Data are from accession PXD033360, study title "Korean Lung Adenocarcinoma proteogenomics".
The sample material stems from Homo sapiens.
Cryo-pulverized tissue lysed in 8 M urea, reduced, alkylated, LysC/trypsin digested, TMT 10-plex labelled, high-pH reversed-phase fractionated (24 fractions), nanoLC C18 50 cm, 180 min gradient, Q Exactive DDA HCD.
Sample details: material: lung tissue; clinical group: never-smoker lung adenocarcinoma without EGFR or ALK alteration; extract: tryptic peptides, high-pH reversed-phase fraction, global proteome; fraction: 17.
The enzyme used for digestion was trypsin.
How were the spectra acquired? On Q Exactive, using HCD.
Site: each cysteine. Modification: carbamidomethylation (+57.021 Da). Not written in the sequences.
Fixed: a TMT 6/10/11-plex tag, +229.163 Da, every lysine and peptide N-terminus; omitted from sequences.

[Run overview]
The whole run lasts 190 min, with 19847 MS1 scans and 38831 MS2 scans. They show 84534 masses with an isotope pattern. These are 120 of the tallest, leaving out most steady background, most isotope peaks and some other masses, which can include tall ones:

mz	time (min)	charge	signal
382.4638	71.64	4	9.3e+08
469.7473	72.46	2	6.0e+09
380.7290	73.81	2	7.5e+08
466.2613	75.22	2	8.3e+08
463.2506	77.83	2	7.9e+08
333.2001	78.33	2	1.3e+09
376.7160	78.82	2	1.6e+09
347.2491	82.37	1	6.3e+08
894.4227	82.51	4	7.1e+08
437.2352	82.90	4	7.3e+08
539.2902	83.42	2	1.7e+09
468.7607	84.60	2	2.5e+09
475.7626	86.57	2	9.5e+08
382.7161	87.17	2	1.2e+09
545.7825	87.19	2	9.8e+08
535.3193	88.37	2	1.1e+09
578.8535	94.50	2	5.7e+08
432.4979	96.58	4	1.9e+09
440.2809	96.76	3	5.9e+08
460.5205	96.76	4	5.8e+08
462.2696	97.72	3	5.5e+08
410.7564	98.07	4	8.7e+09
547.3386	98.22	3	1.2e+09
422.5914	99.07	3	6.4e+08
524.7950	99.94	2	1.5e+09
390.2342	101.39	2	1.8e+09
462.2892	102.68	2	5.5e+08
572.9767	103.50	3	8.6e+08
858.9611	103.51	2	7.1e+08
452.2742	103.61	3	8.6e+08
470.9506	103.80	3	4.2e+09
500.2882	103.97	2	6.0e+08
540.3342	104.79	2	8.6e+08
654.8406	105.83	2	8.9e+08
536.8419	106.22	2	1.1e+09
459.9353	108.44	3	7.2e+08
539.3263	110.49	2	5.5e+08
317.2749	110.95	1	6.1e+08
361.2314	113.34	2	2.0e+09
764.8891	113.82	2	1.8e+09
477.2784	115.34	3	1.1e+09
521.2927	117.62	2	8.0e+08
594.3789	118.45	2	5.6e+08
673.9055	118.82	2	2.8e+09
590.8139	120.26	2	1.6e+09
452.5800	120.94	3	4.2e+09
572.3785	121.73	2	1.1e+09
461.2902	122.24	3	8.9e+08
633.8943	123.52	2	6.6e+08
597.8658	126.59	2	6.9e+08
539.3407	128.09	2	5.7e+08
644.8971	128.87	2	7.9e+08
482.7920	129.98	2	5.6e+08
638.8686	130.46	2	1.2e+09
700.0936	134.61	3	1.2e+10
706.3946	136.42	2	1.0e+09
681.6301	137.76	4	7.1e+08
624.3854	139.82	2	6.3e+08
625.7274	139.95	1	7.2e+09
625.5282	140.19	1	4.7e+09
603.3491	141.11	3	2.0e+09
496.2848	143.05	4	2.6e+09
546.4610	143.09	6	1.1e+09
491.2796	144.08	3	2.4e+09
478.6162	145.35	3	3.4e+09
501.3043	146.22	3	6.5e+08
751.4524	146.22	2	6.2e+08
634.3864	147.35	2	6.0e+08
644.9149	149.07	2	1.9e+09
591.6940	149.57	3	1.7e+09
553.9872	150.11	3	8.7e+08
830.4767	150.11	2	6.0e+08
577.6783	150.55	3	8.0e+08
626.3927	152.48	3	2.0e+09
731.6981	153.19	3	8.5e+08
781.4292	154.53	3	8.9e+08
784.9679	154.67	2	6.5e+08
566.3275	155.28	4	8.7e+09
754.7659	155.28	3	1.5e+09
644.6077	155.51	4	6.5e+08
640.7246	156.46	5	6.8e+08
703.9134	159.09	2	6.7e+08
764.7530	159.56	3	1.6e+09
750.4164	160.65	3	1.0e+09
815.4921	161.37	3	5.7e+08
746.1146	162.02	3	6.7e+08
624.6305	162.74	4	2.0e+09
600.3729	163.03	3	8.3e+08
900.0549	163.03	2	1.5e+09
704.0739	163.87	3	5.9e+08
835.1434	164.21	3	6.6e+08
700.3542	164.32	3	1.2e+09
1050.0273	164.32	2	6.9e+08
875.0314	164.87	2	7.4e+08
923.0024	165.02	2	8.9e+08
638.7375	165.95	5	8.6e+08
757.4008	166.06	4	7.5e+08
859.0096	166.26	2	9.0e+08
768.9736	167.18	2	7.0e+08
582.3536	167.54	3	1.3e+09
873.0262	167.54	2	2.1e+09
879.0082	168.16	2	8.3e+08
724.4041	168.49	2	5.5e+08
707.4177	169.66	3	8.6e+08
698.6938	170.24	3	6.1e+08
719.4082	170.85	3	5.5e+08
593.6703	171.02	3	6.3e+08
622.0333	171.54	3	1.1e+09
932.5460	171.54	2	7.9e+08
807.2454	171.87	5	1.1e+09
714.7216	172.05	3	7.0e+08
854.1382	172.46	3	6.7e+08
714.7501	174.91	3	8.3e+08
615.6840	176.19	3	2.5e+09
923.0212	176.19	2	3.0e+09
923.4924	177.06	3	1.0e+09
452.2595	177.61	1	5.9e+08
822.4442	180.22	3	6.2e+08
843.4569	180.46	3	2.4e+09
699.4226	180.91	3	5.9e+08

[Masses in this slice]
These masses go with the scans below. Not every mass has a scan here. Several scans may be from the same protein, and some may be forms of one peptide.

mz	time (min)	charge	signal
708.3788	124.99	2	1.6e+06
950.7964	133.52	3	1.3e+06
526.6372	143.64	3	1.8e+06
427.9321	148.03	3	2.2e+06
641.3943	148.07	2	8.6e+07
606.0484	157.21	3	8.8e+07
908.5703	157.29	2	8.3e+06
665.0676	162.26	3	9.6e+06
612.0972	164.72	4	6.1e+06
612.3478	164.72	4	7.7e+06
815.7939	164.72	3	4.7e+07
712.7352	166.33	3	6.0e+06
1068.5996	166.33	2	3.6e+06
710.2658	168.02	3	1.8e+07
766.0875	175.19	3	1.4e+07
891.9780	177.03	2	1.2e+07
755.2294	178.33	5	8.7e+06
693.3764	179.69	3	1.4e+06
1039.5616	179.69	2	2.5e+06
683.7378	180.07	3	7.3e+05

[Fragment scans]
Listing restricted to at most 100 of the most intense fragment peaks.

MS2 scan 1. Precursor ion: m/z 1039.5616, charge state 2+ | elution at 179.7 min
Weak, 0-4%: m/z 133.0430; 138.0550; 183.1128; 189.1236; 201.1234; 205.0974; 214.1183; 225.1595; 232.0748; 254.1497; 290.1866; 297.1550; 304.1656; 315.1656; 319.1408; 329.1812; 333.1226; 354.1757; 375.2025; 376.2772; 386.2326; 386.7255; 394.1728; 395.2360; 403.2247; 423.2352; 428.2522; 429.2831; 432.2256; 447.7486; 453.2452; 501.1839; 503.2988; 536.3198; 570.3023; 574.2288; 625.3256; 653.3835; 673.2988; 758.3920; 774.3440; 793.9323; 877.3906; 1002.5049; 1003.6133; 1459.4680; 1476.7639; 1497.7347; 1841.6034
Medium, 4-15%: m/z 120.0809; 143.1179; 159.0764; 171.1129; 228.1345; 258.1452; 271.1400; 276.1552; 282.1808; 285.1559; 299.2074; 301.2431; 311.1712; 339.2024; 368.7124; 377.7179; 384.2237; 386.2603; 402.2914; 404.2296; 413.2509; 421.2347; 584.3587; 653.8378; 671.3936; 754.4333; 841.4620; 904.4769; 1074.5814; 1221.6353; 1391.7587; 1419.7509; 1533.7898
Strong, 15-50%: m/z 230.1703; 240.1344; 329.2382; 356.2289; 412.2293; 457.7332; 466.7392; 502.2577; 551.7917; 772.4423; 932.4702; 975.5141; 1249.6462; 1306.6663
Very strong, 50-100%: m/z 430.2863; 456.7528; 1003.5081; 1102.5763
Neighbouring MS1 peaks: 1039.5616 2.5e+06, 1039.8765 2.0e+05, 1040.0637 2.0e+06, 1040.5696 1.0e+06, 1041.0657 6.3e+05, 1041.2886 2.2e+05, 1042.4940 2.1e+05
Peptide call: VTPGSTCAVFGLGGVGLSAV
Posterior probability: 99%
From: All-trans-retinol dehydrogenase [NAD(+)] ADH1B (ADH1B, P00325) (or a close relative)
Fragment ions:
y2+: 189.1236
y3+: 276.1552
b1+: 329.2382
b2+: 430.2863
b4+: 584.3587
b5+: 671.3936
b6+: 772.4423
b7+: 932.4702
b8+: 1003.5081
b9+: 1102.5763
b10+: 1249.6462
b11+: 1306.6663
b12+: 1419.7509
b13+: 1476.7639
b14+: 1533.7898
y2-H2O+: 171.1129
y3-H2O+: 258.1452
y5-H2O+: 428.2522
b5-H2O+: 653.3835
b6-H2O+: 754.4333
a1+: 301.2431
a2+: 402.2914
a7+: 904.4769
a8+: 975.5141
a9+: 1074.5814
a12+: 1391.7587
internal-SA: 159.0764
internal-LS-H2O: 183.1128
internal-LS: 201.1234
internal-FG: 205.0974
internal-GGV: 214.1183
internal-GLG: 228.1345
internal-CA: 232.0748
internal-GGVG: 271.1400
internal-GLGG: 285.1559
internal-VFG: 304.1656
internal-GLSA: 329.1812
internal-TCA: 333.1226
internal-AVFG: 375.2025
internal-PGSTCA: 574.2288
immonium F: 120.0809
immonium C(cam): 133.0430
intact tag: 230.1703

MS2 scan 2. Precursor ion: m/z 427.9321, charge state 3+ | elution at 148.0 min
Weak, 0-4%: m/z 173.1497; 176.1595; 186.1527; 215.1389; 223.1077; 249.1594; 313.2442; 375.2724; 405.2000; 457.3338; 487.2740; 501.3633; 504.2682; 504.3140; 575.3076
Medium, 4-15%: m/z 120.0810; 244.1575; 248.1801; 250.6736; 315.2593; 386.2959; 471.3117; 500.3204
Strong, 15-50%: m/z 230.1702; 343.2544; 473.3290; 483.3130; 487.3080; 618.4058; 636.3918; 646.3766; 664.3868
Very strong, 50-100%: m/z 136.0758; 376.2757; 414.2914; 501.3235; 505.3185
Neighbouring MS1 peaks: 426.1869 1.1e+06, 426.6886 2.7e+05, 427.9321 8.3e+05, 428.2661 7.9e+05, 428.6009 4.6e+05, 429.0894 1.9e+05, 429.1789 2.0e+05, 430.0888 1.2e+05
Peptide call: LASYLEK
Posterior probability: 99%
From: Keratin, type I cytoskeletal 20 (KRT20, P35900) (or a close relative)
Fragment ions:
y1+: 376.2757
y2+: 505.3185
y3+: 618.4058
b1+: 343.2544
b2+: 414.2914
b3+: 501.3235
b4+: 664.3868
y2-H2O+: 487.3080
y2-H2O++: 244.1575
b3-H2O+: 483.3130
b4-H2O+: 646.3766
a1+: 315.2593
a2+: 386.2959
a3+: 473.3290
a4+: 636.3918
immonium Y: 136.0758
intact tag: 230.1702

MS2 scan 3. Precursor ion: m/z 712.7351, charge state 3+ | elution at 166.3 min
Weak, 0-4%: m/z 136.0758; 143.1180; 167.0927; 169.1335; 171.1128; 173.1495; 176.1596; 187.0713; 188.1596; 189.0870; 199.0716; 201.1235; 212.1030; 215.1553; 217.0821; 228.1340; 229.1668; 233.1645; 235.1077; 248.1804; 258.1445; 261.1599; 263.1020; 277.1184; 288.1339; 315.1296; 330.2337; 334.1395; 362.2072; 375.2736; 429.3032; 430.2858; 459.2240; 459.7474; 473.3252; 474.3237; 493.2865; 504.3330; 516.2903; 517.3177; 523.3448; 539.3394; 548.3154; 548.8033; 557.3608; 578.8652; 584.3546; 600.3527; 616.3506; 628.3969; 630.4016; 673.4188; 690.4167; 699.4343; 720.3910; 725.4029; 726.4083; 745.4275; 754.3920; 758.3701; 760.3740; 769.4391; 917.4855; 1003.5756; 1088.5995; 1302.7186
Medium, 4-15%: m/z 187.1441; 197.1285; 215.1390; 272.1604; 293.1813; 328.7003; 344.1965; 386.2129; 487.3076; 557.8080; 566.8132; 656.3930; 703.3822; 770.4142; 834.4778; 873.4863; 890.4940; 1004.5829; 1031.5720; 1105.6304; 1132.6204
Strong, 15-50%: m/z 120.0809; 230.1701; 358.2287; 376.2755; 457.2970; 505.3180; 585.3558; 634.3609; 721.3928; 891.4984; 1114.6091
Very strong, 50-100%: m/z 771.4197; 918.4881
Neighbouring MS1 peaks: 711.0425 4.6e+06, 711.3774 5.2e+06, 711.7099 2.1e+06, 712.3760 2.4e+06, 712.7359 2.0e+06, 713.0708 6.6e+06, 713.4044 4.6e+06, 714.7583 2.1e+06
Peptide call: QVQADFITLGLSEEK
Posterior probability: 99%
From: COMM domain-containing protein 7 (COMMD7, Q86VX2)
Fragment ions:
y1+: 376.2755
y2+: 505.3180
y3+: 634.3609
y4+: 721.3928
y5+: 834.4778
y6+: 891.4984
y7+: 1004.5829
y8+: 1105.6304
b1+: 358.2287
b2+: 457.2970
b3+: 585.3558
b4+: 656.3930
b5+: 771.4197
b6+: 918.4881
b7+: 1031.5720
b8+: 1132.6204
b10+: 1302.7186
y2-H2O+: 487.3076
y3-H2O+: 616.3506
y4-H2O+: 703.3822
y6-H2O+: 873.4863
y8-NH3+: 1088.5995
b5-NH3+: 754.3920
b8-H2O+: 1114.6091
a1+: 330.2337
a2+: 429.3032
a3+: 557.3608
a4+: 628.3969
a6+: 890.4940
a7+: 1003.5756
internal-LG-CO: 143.1180
internal-LG: 171.1128
internal-AD: 187.0713
internal-IT-CO: 187.1441
internal-SE-CO: 189.0870
internal-IT-H2O: 197.1285
internal-SE-H2O: 199.0716
internal-LS: 201.1235
internal-IT: 215.1390
internal-SE: 217.0821
internal-VQ: 228.1340
internal-FI-CO: 233.1645
internal-DF-CO: 235.1077
internal-GLS: 258.1445
internal-FI: 261.1599
internal-DF: 263.1020
internal-TLG: 272.1604
internal-QAD: 315.1296
internal-ADF: 334.1395
internal-FIT-H2O: 344.1965
internal-FIT: 362.2072
immonium F: 120.0809
intact tag: 230.1701

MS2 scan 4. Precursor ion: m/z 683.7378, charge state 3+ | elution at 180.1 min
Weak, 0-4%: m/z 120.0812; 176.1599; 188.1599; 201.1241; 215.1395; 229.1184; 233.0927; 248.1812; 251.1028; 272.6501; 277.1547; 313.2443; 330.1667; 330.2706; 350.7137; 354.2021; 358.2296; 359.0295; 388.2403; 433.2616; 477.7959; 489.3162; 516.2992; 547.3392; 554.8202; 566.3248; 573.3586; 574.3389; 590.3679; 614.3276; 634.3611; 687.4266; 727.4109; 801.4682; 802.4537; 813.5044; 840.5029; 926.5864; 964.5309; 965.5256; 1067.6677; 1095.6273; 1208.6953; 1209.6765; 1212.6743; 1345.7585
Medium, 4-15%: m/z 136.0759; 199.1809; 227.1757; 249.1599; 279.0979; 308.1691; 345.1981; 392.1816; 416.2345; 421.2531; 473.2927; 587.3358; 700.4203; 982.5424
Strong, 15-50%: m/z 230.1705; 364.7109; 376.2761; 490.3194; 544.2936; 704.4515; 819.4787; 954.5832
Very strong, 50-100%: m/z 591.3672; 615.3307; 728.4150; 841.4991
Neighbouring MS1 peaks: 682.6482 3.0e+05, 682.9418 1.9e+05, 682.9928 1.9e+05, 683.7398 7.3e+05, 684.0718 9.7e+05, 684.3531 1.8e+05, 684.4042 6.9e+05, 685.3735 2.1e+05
Peptide call: DAQALLLLYDITNK
Posterior probability: 99%
From: Ras-related protein Rab-37 (RAB37, Q96AX2)
Fragment ions:
y1+: 376.2761
y2+: 490.3194
y3+: 591.3672
y4+: 704.4515
y5+: 819.4787
y6+: 982.5424
y7+: 1095.6273
b1+: 345.1981
b2+: 416.2345
b3+: 544.2936
b4+: 615.3307
b5+: 728.4150
b6+: 841.4991
b7+: 954.5832
b8+: 1067.6677
b10+: 1345.7585
y2-NH3+: 473.2927
y3-H2O+: 573.3586
y3-NH3+: 574.3389
y4-NH3+: 687.4266
y5-H2O+: 801.4682
y5-NH3+: 802.4537
y6-H2O+: 964.5309
a2+: 388.2403
a3+: 516.2992
a4+: 587.3358
a5+: 700.4203
a6+: 813.5044
a7+: 926.5864
internal-LL-CO: 199.1809
internal-DI-CO: 201.1241
internal-IT: 215.1395
internal-LL: 227.1757
internal-DI: 229.1184
internal-LY-CO: 249.1599
internal-YD-CO: 251.1028
internal-LY: 277.1547
internal-YD: 279.0979
internal-DIT: 330.1667
internal-LYD: 392.1816
immonium Y: 136.0759
intact tag: 230.1705
y6-H2O+ 13C: 965.5256

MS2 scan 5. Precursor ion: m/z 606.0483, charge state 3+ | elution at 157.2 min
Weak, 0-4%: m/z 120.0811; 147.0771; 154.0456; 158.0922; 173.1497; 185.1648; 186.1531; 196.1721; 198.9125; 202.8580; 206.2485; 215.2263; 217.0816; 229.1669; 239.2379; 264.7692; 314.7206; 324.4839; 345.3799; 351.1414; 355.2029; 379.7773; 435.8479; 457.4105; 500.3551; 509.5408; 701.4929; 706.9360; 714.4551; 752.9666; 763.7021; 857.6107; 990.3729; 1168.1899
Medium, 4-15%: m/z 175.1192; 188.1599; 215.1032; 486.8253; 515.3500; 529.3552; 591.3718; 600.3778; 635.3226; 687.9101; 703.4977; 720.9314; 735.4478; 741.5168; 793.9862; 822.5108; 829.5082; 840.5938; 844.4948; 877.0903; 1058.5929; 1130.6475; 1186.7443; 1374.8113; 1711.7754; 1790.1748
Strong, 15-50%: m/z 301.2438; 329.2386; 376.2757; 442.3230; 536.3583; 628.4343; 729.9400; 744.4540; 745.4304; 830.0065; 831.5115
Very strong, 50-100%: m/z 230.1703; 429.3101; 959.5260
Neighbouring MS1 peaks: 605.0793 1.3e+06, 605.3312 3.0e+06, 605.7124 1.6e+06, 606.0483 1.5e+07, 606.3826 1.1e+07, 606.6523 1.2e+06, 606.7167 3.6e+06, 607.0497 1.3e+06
Peptide call: VLSTDVDVILRK
Posterior probability: 99%
From: Palmitoyl-protein thioesterase ABHD10, mitochondrial (ABHD10, Q9NUJ1)
Fragment ions:
y1+: 376.2757
y4++: 379.7773
y5+: 857.6107
y5++: 429.3101
y6++: 486.8253
y7++: 536.3583
y8+: 1186.7443
y10+: 1374.8113
y10++: 687.9101
y11++: 744.4540
b1+: 329.2386
b2+: 442.3230
b3+: 529.3552
b5+: 745.4304
b6+: 844.4948
b7+: 959.5260
b8+: 1058.5929
b11++: 720.9314
y2-NH3+: 515.3500
y3-NH3+: 628.4343
y3-NH3++: 314.7206
y4-NH3+: 741.5168
y5-NH3+: 840.5938
y11-H2O++: 735.4478
a1+: 301.2438
p-NH3+++: 600.3778
internal-DV: 215.1032
internal-TD: 217.0816
intact tag: 230.1703

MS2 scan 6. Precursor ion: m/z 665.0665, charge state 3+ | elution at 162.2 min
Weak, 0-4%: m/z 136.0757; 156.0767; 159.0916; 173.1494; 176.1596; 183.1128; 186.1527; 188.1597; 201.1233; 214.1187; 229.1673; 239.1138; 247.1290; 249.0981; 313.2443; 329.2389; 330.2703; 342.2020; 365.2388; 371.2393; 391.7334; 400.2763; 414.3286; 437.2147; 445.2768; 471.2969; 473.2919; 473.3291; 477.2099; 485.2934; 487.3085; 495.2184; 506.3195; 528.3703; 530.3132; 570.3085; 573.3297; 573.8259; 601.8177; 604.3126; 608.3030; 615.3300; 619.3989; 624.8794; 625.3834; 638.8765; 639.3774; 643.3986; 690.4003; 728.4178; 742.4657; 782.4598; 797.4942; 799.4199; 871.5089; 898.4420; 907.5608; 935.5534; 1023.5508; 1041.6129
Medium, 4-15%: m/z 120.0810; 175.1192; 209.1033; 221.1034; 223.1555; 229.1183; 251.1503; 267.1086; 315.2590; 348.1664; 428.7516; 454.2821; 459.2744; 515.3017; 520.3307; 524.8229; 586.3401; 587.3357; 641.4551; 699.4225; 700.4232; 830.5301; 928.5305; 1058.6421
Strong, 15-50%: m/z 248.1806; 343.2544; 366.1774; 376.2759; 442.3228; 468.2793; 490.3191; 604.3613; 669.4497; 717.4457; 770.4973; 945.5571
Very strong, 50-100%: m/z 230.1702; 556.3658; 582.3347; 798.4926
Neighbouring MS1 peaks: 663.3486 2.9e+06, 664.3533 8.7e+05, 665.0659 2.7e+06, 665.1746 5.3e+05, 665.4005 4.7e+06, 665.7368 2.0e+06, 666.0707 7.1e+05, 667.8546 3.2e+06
Peptide call: LVNLQ[+0.9840]HLDLLNNK
Posterior probability: 99%
From: Leucine-rich repeat-containing protein 59 (LRRC59, Q96AG4)
Fragment ions:
y1+: 376.2759
y2+: 490.3191
y3+: 604.3613
y4+: 717.4457
y5+: 830.5301
y6+: 945.5571
y7+: 1058.6421
b1+: 343.2544
b2+: 442.3228
b3+: 556.3658
b4+: 669.4497
b5+: 798.4926
b6+: 935.5534
b6++: 468.2793
b7++: 524.8229
b8++: 582.3347
b9++: 638.8765
y2-NH3+: 473.2919
y3-NH3+: 587.3357
y4-NH3+: 700.4232
y6-NH3+: 928.5305
y7-NH3+: 1041.6129
b6-H2O++: 459.2744
b8-H2O++: 573.3297
b8-NH3++: 573.8259
a1+: 315.2590
a2+: 414.3286
a3+: 528.3703
a4+: 641.4551
a5+: 770.4973
a6+: 907.5608
internal-LD-CO: 201.1233
internal-VN: 214.1187
internal-HL-CO: 223.1555
internal-LD: 229.1183
internal-Q[+0.9840]H-CO: 239.1138
internal-HL: 251.1503
internal-Q[+0.9840]H: 267.1086
internal-LDL: 342.2020
internal-HLD: 366.1774
internal-Q[+0.9840]HLD: 495.2184
intact tag: 230.1702
b9++ 13C: 639.3774

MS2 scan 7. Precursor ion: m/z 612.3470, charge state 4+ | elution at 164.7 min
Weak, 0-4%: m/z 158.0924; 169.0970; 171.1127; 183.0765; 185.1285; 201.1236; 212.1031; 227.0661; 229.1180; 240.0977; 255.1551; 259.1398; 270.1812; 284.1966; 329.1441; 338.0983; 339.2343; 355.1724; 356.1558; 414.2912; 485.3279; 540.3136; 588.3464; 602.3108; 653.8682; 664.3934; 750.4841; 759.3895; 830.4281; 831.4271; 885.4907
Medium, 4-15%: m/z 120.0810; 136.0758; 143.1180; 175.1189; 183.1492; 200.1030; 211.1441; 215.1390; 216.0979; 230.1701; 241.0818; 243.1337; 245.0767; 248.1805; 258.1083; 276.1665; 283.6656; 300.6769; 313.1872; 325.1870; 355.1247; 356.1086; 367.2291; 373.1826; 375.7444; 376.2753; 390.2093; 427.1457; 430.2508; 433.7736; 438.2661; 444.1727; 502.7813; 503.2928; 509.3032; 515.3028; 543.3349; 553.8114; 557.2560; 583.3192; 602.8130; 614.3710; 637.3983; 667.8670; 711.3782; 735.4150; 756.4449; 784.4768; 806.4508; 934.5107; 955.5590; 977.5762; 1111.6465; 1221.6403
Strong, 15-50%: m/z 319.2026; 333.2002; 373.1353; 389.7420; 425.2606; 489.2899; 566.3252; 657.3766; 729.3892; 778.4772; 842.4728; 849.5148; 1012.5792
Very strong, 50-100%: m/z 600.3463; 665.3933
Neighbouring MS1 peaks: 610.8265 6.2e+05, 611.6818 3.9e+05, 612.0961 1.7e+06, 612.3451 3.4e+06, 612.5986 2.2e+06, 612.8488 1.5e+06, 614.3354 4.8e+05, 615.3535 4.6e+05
Peptide call: HAAGVLAQEDLVGLLEPINTR at M+1
Posterior probability: 99%
From: Putative hydroxypyruvate isomerase (HYI, Q5T013)
Fragment ions:
y1+: 175.1189
y2+: 276.1665
y3+: 390.2093
y4+: 503.2928
y5+: 600.3463
y5++: 300.6769
y6+: 729.3892
y7+: 842.4728
y8+: 955.5590
y9+: 1012.5792
y10+: 1111.6465
y19++++: 502.7813
b1+: 367.2291
b2+: 438.2661
b3+: 509.3032
b3++: 255.1551
b4+: 566.3252
b4++: 283.6656
b5+: 665.3933
b5++: 333.2002
b6+: 778.4772
b6++: 389.7420
b7+: 849.5148
b7++: 425.2606
b8+: 977.5762
b8++: 489.2899
b9++: 553.8114
b10+: 1221.6403
b11++: 667.8670
y1-NH3+: 158.0924
y2-NH3+: 259.1398
y3-NH3+: 373.1826
y5-NH3+: 583.3192
y6-H2O+: 711.3782
b10-NH3++: 602.8130
a1+: 339.2343
a5+: 637.3983
a6+: 750.4841
internal-GL-CO: 143.1180
internal-GL: 171.1127
internal-PI-CO: 183.1492
internal-LA: 185.1285
internal-AQ: 200.1030
internal-DL-CO: 201.1236
internal-PI: 211.1441
internal-LE-CO: 215.1390
internal-NT: 216.0979
internal-ED-H2O: 227.0661
internal-DL: 229.1180
internal-QE-H2O: 240.0977
internal-LE: 243.1337
internal-ED: 245.0767
internal-QE: 258.1083
internal-GVL: 270.1812
internal-VLA: 284.1966
internal-LAQ: 313.1872
internal-PIN: 325.1870
internal-AQE: 329.1441
internal-QED-H2O: 355.1247
internal-QED: 373.1353
internal-AQED: 444.1727
intact tag: 230.1701

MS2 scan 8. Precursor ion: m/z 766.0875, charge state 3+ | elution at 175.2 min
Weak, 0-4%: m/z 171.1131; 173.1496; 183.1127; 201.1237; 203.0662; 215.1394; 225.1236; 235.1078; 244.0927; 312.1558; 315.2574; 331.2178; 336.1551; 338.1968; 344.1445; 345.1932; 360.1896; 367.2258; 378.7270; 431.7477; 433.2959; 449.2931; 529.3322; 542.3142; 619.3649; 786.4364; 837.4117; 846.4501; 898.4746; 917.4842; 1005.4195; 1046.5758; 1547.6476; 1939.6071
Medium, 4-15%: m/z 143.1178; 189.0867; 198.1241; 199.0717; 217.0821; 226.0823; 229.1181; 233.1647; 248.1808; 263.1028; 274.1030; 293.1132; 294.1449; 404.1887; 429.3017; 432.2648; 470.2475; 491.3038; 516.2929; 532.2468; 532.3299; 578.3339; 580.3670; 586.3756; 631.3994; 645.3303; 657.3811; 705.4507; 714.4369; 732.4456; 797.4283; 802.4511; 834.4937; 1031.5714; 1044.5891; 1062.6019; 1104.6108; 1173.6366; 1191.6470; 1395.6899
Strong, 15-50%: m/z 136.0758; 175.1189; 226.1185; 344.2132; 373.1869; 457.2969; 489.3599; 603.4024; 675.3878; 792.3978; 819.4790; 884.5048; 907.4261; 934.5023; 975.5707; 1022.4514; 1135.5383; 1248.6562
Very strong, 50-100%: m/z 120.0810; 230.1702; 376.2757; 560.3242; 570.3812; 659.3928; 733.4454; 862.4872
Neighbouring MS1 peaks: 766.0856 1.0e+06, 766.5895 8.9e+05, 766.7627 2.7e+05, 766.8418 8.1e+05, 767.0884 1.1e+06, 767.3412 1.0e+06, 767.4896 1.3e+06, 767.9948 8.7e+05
Peptide call: NLLYELSEGIDSENLK at M+1
Posterior probability: 99%
From: Caspase-10 (CASP10, Q92851)
Fragment ions:
y1+: 376.2757
y2+: 489.3599
y3+: 603.4024
y4+: 732.4456
y5+: 819.4790
y6+: 934.5023
y8+: 1104.6108
b1+: 344.2132
b2+: 457.2969
b3+: 570.3812
b4+: 733.4454
b5+: 862.4872
b6+: 975.5707
b7+: 1062.6019
b8+: 1191.6470
b9+: 1248.6562
y3-NH3+: 586.3756
y4-H2O+: 714.4369
y5-NH3+: 802.4511
y6-NH3+: 917.4842
b7-H2O+: 1044.5891
b8-H2O+: 1173.6366
a2+: 429.3017
a4+: 705.4507
a5+: 834.4937
internal-GI-CO: 143.1178
internal-GI: 171.1131
internal-LS-H2O: 183.1127
internal-SE-CO: 189.0867
internal-SE-H2O: 199.0717
internal-LS: 201.1237
internal-DS: 203.0662
internal-SE: 217.0821
internal-EN-H2O: 226.0823
internal-ID: 229.1181
internal-EN: 244.0927
internal-SEG: 274.1030
internal-YE: 293.1132
immonium Y: 136.0758
intact tag: 230.1702

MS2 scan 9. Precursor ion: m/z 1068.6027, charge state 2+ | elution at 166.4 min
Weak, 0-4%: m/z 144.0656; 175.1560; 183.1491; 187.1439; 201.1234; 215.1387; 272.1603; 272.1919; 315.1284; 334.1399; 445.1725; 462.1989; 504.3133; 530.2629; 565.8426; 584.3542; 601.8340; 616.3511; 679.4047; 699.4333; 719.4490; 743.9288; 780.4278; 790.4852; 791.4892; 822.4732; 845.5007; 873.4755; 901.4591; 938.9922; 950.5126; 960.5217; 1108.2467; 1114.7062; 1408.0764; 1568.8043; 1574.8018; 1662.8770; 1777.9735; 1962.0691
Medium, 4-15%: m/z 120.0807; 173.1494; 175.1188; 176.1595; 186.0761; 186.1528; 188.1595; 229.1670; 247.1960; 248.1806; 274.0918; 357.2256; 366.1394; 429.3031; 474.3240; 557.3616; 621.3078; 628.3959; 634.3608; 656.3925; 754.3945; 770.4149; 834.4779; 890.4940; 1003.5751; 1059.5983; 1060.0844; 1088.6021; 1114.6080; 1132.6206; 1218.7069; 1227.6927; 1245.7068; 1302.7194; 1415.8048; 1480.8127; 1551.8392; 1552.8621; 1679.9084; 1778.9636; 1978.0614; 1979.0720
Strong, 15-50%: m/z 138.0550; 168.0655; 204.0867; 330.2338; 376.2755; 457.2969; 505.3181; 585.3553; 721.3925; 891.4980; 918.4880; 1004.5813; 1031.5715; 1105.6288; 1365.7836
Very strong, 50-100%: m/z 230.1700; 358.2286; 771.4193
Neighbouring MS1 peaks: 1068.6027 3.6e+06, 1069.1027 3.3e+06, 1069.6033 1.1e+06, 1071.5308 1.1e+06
The same neutral mass as scan 3, in a different charge state and at about the same time. The peaks in common include scan 3's y1+, y2+, y3+, y4+, y5+, y6+, y7+ and y8+.
Peptide call: QVQADFITLGLSEEK
Posterior probability: 99%
From: COMM domain-containing protein 7 (COMMD7, Q86VX2)
Fragment ions:
y1+: 376.2755
y2+: 505.3181
y3+: 634.3608
y4+: 721.3925
y5+: 834.4779
y6+: 891.4980
y7+: 1004.5813
y8+: 1105.6288
y9+: 1218.7069
y10+: 1365.7836
y11+: 1480.8127
y12+: 1551.8392
y13+: 1679.9084
y14+: 1778.9636
b1+: 358.2286
b2+: 457.2969
b3+: 585.3553
b4+: 656.3925
b5+: 771.4193
b6+: 918.4880
b7+: 1031.5715
b8+: 1132.6206
b9+: 1245.7068
b10+: 1302.7194
b11+: 1415.8048
y3-H2O+: 616.3511
y8-NH3+: 1088.6021
y13-NH3+: 1662.8770
b5-NH3+: 754.3945
b6-NH3+: 901.4591
b8-H2O+: 1114.6080
b9-H2O+: 1227.6927
a1+: 330.2338
a2+: 429.3031
a3+: 557.3616
a4+: 628.3959
a6+: 890.4940
a7+: 1003.5751
p-H2O++: 1059.5983
p-NH3++: 1060.0844
internal-IT-CO: 187.1439
internal-LS: 201.1234
internal-IT: 215.1387
internal-TLG: 272.1603
internal-QAD: 315.1284
internal-ADF: 334.1399
internal-QADF: 462.1989
immonium F: 120.0807
intact tag: 230.1700

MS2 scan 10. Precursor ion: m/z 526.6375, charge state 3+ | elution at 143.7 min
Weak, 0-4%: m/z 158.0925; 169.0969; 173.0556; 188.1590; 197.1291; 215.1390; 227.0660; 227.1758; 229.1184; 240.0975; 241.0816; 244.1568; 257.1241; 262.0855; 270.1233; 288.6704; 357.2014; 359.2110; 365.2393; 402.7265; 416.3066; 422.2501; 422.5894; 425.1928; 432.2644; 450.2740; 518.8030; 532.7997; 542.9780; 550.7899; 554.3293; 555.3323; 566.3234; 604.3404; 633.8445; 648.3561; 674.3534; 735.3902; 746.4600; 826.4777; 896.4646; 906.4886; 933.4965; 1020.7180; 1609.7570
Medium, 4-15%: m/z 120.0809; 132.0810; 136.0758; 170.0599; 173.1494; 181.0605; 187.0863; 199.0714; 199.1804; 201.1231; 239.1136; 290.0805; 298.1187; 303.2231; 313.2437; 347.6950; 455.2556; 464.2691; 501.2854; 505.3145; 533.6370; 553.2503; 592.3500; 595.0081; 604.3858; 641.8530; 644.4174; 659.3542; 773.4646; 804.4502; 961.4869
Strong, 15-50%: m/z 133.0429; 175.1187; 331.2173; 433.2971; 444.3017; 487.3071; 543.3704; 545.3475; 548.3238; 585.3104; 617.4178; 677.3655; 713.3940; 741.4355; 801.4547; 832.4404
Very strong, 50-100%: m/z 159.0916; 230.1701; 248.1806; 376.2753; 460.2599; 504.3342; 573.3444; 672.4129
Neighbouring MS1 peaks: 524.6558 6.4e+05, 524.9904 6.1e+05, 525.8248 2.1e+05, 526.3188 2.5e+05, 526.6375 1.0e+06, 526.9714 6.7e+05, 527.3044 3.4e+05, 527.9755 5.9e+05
Peptide call: TELVCELQK
Posterior probability: 99%
From: Polyamine-transporting ATPase 13A2 (ATP13A2, Q9NQ11)
Fragment ions:
y1+: 376.2753
y2+: 504.3342
y3+: 617.4178
y4+: 746.4600
y5+: 906.4886
b1+: 331.2173
b2+: 460.2599
b3+: 573.3444
b4+: 672.4129
b5+: 832.4404
b6+: 961.4869
y2-NH3+: 487.3071
y2-NH3++: 244.1568
b3-H2O+: 555.3323
a1+: 303.2231
a2+: 432.2644
a3+: 545.3475
a4+: 644.4174
a5+: 804.4502
a6+: 933.4965
immonium C(cam): 133.0429
intact tag: 230.1701

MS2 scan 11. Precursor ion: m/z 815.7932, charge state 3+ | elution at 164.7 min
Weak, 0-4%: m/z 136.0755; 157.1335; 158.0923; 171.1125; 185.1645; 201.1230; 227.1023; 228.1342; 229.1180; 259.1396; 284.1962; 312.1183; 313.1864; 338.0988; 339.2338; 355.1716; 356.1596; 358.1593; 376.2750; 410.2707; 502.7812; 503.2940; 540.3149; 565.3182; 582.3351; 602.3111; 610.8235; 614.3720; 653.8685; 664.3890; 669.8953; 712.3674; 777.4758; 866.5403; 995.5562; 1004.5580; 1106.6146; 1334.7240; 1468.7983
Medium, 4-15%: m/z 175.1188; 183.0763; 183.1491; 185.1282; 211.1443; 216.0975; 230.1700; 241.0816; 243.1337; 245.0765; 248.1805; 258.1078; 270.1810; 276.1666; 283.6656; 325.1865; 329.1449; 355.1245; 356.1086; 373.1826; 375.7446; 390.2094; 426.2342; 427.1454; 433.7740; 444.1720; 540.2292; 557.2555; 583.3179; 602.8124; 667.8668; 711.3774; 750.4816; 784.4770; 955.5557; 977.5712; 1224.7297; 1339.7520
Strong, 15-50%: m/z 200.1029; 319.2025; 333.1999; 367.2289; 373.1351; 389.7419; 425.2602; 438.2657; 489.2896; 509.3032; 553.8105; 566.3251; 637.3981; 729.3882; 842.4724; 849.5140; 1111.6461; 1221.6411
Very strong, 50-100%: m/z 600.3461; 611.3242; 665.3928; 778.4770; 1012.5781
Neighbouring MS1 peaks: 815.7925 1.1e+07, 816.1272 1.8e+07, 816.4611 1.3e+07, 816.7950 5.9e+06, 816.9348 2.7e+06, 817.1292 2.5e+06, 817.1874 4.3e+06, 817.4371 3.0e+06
Peptide call: HAAGVLAQEDLVGLLEPINTR
Posterior probability: 99%
From: Putative hydroxypyruvate isomerase (HYI, Q5T013)
Fragment ions:
y1+: 175.1188
y2+: 276.1666
y3+: 390.2094
y4+: 503.2940
y5+: 600.3461
y6+: 729.3882
y7+: 842.4724
y8+: 955.5557
y9+: 1012.5781
y10+: 1111.6461
y11+: 1224.7297
y12+: 1339.7520
y13+: 1468.7983
y19++: 1004.5580
b1+: 367.2289
b2+: 438.2657
b3+: 509.3032
b4+: 566.3251
b4++: 283.6656
b5+: 665.3928
b5++: 333.1999
b6+: 778.4770
b6++: 389.7419
b7+: 849.5140
b7++: 425.2602
b8+: 977.5712
b8++: 489.2896
b9+: 1106.6146
b9++: 553.8105
b10+: 1221.6411
b10++: 611.3242
b11+: 1334.7240
b11++: 667.8668
y1-NH3+: 158.0923
y2-NH3+: 259.1396
y3-NH3+: 373.1826
y5-H2O+: 582.3351
y5-NH3+: 583.3179
y6-H2O+: 711.3774
y6-NH3+: 712.3674
y9-NH3+: 995.5562
b10-NH3++: 602.8124
a1+: 339.2338
a2+: 410.2707
a5+: 637.3981
a6+: 750.4816
internal-LA-CO: 157.1335
internal-GL: 171.1125
internal-PI-CO: 183.1491
internal-LA: 185.1282
internal-AQ: 200.1029
internal-DL-CO: 201.1230
internal-PI: 211.1443
internal-NT: 216.0975
internal-EP: 227.1023
internal-IN: 228.1342
internal-DL: 229.1180
internal-LE: 243.1337
internal-ED: 245.0765
internal-QE: 258.1078
internal-GVL: 270.1810
internal-VLA: 284.1962
internal-LAQ: 313.1864
internal-PIN: 325.1865
internal-AQE: 329.1449
internal-QED-H2O: 355.1245
internal-EDL: 358.1593
internal-QED: 373.1351
internal-PINT: 426.2342
internal-AQED: 444.1720
intact tag: 230.1700

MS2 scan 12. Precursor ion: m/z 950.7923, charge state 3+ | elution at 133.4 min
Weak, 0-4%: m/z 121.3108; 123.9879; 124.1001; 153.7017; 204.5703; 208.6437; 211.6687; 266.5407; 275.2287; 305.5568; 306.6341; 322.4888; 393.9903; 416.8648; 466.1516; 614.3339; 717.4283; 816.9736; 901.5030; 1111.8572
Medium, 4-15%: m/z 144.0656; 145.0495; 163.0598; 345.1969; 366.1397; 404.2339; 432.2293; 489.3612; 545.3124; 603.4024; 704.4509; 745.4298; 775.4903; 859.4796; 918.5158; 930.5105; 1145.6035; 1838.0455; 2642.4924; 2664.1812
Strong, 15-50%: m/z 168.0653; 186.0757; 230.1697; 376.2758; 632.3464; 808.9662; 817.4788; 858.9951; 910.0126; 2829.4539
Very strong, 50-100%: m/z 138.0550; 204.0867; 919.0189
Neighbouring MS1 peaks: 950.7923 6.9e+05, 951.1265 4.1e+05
Peptide call: DSLSIN[+1216.4229]ATNIK
Posterior probability: 90%
From: Epidermal growth factor receptor (EGFR, P00533)
Fragment ions:
y1+: 376.2758
y2+: 489.3612
y3+: 603.4024
y4+: 704.4509
y5+: 775.4903
b1+: 345.1969
b2+: 432.2293
b3+: 545.3124
b4+: 632.3464
b5+: 745.4298
b6+: 859.4796
b7+: 930.5105
b9+: 1145.6035
b4-H2O+: 614.3339
a2+: 404.2339
ox HexNAc fragment: 138.0550
ox HexNAc fragment: 144.0656
ox HexNAc-2H2O: 168.0653
ox HexNAc-H2O: 186.0757
ox HexNAc: 204.0867
ox HexHexNAc: 366.1397
Y0++: 817.4788
Y1++: 919.0189
intact tag: 230.1697

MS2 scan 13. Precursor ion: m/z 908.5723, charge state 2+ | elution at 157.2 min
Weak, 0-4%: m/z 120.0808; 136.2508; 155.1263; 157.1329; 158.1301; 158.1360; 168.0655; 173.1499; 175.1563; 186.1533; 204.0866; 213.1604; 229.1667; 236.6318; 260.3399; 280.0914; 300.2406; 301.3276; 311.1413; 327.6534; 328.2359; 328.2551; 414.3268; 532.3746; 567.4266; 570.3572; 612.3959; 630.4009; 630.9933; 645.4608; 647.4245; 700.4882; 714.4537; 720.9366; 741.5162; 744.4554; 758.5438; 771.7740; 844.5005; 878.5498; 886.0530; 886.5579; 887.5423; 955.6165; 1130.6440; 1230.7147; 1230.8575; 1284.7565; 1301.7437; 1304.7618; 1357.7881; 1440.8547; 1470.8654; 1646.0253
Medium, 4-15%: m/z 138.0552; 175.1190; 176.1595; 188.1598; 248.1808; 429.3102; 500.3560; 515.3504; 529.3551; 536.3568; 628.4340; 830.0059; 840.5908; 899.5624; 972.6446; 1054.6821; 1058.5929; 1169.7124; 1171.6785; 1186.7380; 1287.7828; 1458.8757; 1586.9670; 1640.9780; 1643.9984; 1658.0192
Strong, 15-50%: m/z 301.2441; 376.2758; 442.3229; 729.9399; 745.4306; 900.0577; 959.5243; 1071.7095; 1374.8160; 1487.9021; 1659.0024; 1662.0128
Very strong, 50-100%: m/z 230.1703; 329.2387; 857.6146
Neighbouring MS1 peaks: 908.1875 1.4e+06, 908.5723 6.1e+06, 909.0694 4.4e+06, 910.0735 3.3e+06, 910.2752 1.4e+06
Same neutral mass as scan 5, at another charge and at about the same time. Shared peaks include scan 5's b8+, b11++, y1+, y5+, y7++, y8+, y10+ and y11++.
Peptide call: VLSTDVDVILRK
Posterior probability: 99%
From: Palmitoyl-protein thioesterase ABHD10, mitochondrial (ABHD10, Q9NUJ1)
Fragment ions:
y1+: 376.2758
y2+: 532.3746
y3+: 645.4608
y4+: 758.5438
y5+: 857.6146
y6+: 972.6446
y7+: 1071.7095
y7++: 536.3568
y8+: 1186.7380
y9+: 1287.7828
y10+: 1374.8160
y11+: 1487.9021
y11++: 744.4554
b1+: 329.2387
b2+: 442.3229
b3+: 529.3551
b4+: 630.4009
b5+: 745.4306
b6+: 844.5005
b7+: 959.5243
b8+: 1058.5929
b9+: 1171.6785
b10+: 1284.7565
b11+: 1440.8547
b11++: 720.9366
y2-NH3+: 515.3504
y3-NH3+: 628.4340
y4-NH3+: 741.5162
y5-NH3+: 840.5908
y6-NH3+: 955.6165
y7-NH3+: 1054.6821
y8-NH3+: 1169.7124
y10-NH3+: 1357.7881
y11-NH3+: 1470.8654
b4-H2O+: 612.3959
a1+: 301.2441
a2+: 414.3268
p-H2O++: 899.5624
p-NH3++: 900.0577
internal-VI: 213.1604
intact tag: 230.1703

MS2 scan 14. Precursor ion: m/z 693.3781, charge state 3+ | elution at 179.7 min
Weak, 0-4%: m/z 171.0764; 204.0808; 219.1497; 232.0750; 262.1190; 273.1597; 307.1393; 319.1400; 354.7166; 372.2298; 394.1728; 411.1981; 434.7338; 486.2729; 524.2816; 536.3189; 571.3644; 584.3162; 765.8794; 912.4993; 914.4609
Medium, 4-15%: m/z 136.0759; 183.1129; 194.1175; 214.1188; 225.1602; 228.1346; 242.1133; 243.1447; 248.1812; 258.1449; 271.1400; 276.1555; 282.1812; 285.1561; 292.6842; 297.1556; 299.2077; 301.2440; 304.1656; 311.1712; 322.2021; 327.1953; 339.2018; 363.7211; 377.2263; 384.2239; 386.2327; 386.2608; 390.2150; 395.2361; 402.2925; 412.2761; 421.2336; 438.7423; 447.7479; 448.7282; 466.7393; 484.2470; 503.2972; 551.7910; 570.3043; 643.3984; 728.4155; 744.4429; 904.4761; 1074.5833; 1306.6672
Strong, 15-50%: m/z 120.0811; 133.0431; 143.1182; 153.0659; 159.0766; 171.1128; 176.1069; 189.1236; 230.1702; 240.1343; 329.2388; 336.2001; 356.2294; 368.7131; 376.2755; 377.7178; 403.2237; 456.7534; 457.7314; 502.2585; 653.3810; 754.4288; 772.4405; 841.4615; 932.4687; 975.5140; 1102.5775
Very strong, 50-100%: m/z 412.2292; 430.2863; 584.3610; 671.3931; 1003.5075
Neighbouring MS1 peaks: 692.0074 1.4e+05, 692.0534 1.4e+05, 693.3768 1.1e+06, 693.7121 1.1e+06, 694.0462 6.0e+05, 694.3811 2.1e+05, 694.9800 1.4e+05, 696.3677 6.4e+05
Same neutral mass as scan 1, in a different charge state and at about the same time. The peaks in common include scan 1's b5+, b6+, b7+, b8+, b9+, b11+, y2+ and y3+.
Peptide call: VTPGSTCAVFGLGGVGLSAV
Posterior probability: 99%
From: All-trans-retinol dehydrogenase [NAD(+)] ADH1B (ADH1B, P00325) (or a close relative)
Fragment ions:
y2+: 189.1236
y3+: 276.1555
b1+: 329.2388
b2+: 430.2863
b4+: 584.3610
b5+: 671.3931
b6+: 772.4405
b7+: 932.4687
b8+: 1003.5075
b9+: 1102.5775
b11+: 1306.6672
y2-H2O+: 171.1128
y3-H2O+: 258.1449
b2-H2O+: 412.2761
b5-H2O+: 653.3810
b6-H2O+: 754.4288
b7-H2O+: 914.4609
a1+: 301.2440
a2+: 402.2925
a5+: 643.3984
a6+: 744.4429
a7+: 904.4761
a8+: 975.5140
a9+: 1074.5833
internal-GGV: 214.1188
internal-GLG: 228.1346
internal-PGS: 242.1133
internal-GGVG: 271.1400
internal-GLGG: 285.1561
internal-VFG: 304.1656
immonium F: 120.0811
immonium C(cam): 133.0431
intact tag: 230.1702

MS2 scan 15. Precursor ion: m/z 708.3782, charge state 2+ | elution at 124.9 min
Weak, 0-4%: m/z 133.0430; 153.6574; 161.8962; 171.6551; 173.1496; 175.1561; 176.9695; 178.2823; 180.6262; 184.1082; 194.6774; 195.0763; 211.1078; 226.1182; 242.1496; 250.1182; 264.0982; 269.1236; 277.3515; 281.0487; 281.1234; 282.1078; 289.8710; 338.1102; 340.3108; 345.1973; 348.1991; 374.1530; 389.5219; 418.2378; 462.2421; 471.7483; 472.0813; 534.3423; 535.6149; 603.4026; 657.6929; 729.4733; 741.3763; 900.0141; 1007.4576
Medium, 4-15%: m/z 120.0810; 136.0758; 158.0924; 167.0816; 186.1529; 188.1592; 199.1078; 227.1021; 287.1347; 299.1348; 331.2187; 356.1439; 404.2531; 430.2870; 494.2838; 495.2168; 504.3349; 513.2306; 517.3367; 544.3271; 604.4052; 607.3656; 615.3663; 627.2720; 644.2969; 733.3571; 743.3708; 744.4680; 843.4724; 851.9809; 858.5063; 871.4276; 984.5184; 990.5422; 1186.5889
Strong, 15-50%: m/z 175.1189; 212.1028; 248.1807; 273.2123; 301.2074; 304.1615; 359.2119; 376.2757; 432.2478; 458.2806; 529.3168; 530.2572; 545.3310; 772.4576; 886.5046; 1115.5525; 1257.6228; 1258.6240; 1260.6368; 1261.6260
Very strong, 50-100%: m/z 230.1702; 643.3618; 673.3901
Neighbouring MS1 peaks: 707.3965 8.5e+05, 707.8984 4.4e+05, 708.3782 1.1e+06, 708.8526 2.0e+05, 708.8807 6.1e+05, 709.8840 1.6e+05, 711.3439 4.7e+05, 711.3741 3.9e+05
Peptide call: AMLQVNPEER
Posterior probability: 99%
From: Cyclin-G-associated kinase (GAK, O14976)
Fragment ions:
y1+: 175.1189
y2+: 304.1615
y4+: 530.2572
y5+: 644.2969
y6+: 743.3708
y7+: 871.4276
y8+: 984.5184
y9+: 1115.5525
b1+: 301.2074
b2+: 432.2478
b3+: 545.3310
b4+: 673.3901
b5+: 772.4576
b6+: 886.5046
y1-NH3+: 158.0924
y2-NH3+: 287.1347
y4-NH3+: 513.2306
y5-NH3+: 627.2720
a1+: 273.2123
a2+: 404.2531
a3+: 517.3367
a5+: 744.4680
a6+: 858.5063
internal-PEE: 356.1439
intact tag: 230.1702

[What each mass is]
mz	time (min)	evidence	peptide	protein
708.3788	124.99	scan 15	AMLQVNPEER	GAK
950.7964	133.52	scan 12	DSLSIN[+1216.4229]ATNIK	EGFR
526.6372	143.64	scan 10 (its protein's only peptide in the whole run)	TELVCELQK	ATP13A2 (rests on one peptide)
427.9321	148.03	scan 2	LASYLEK	KRT20 (or a close relative)
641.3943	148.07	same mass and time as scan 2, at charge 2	LASYLEK	KRT20 (or a close relative)
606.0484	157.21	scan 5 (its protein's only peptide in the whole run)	VLSTDVDVILRK	ABHD10 (rests on one peptide)
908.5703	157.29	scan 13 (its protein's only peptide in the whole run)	VLSTDVDVILRK	ABHD10 (rests on one peptide)
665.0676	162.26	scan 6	LVNLQ[+0.9840]HLDLLNNK	LRRC59
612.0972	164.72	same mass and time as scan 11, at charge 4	HAAGVLAQEDLVGLLEPINTR	HYI
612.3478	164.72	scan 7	HAAGVLAQEDLVGLLEPINTR at M+1	HYI
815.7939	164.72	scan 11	HAAGVLAQEDLVGLLEPINTR	HYI
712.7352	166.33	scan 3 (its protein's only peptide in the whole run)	QVQADFITLGLSEEK	COMMD7 (rests on one peptide)
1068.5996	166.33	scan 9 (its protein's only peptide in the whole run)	QVQADFITLGLSEEK	COMMD7 (rests on one peptide)
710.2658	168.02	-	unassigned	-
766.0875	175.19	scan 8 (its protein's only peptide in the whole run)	NLLYELSEGIDSENLK at M+1	CASP10 (rests on one peptide)
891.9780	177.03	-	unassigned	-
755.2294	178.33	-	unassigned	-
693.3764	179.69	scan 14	VTPGSTCAVFGLGGVGLSAV	ADH1B (or a close relative)
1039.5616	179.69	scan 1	VTPGSTCAVFGLGGVGLSAV	ADH1B (or a close relative)
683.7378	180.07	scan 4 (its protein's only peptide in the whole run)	DAQALLLLYDITNK	RAB37 (rests on one peptide)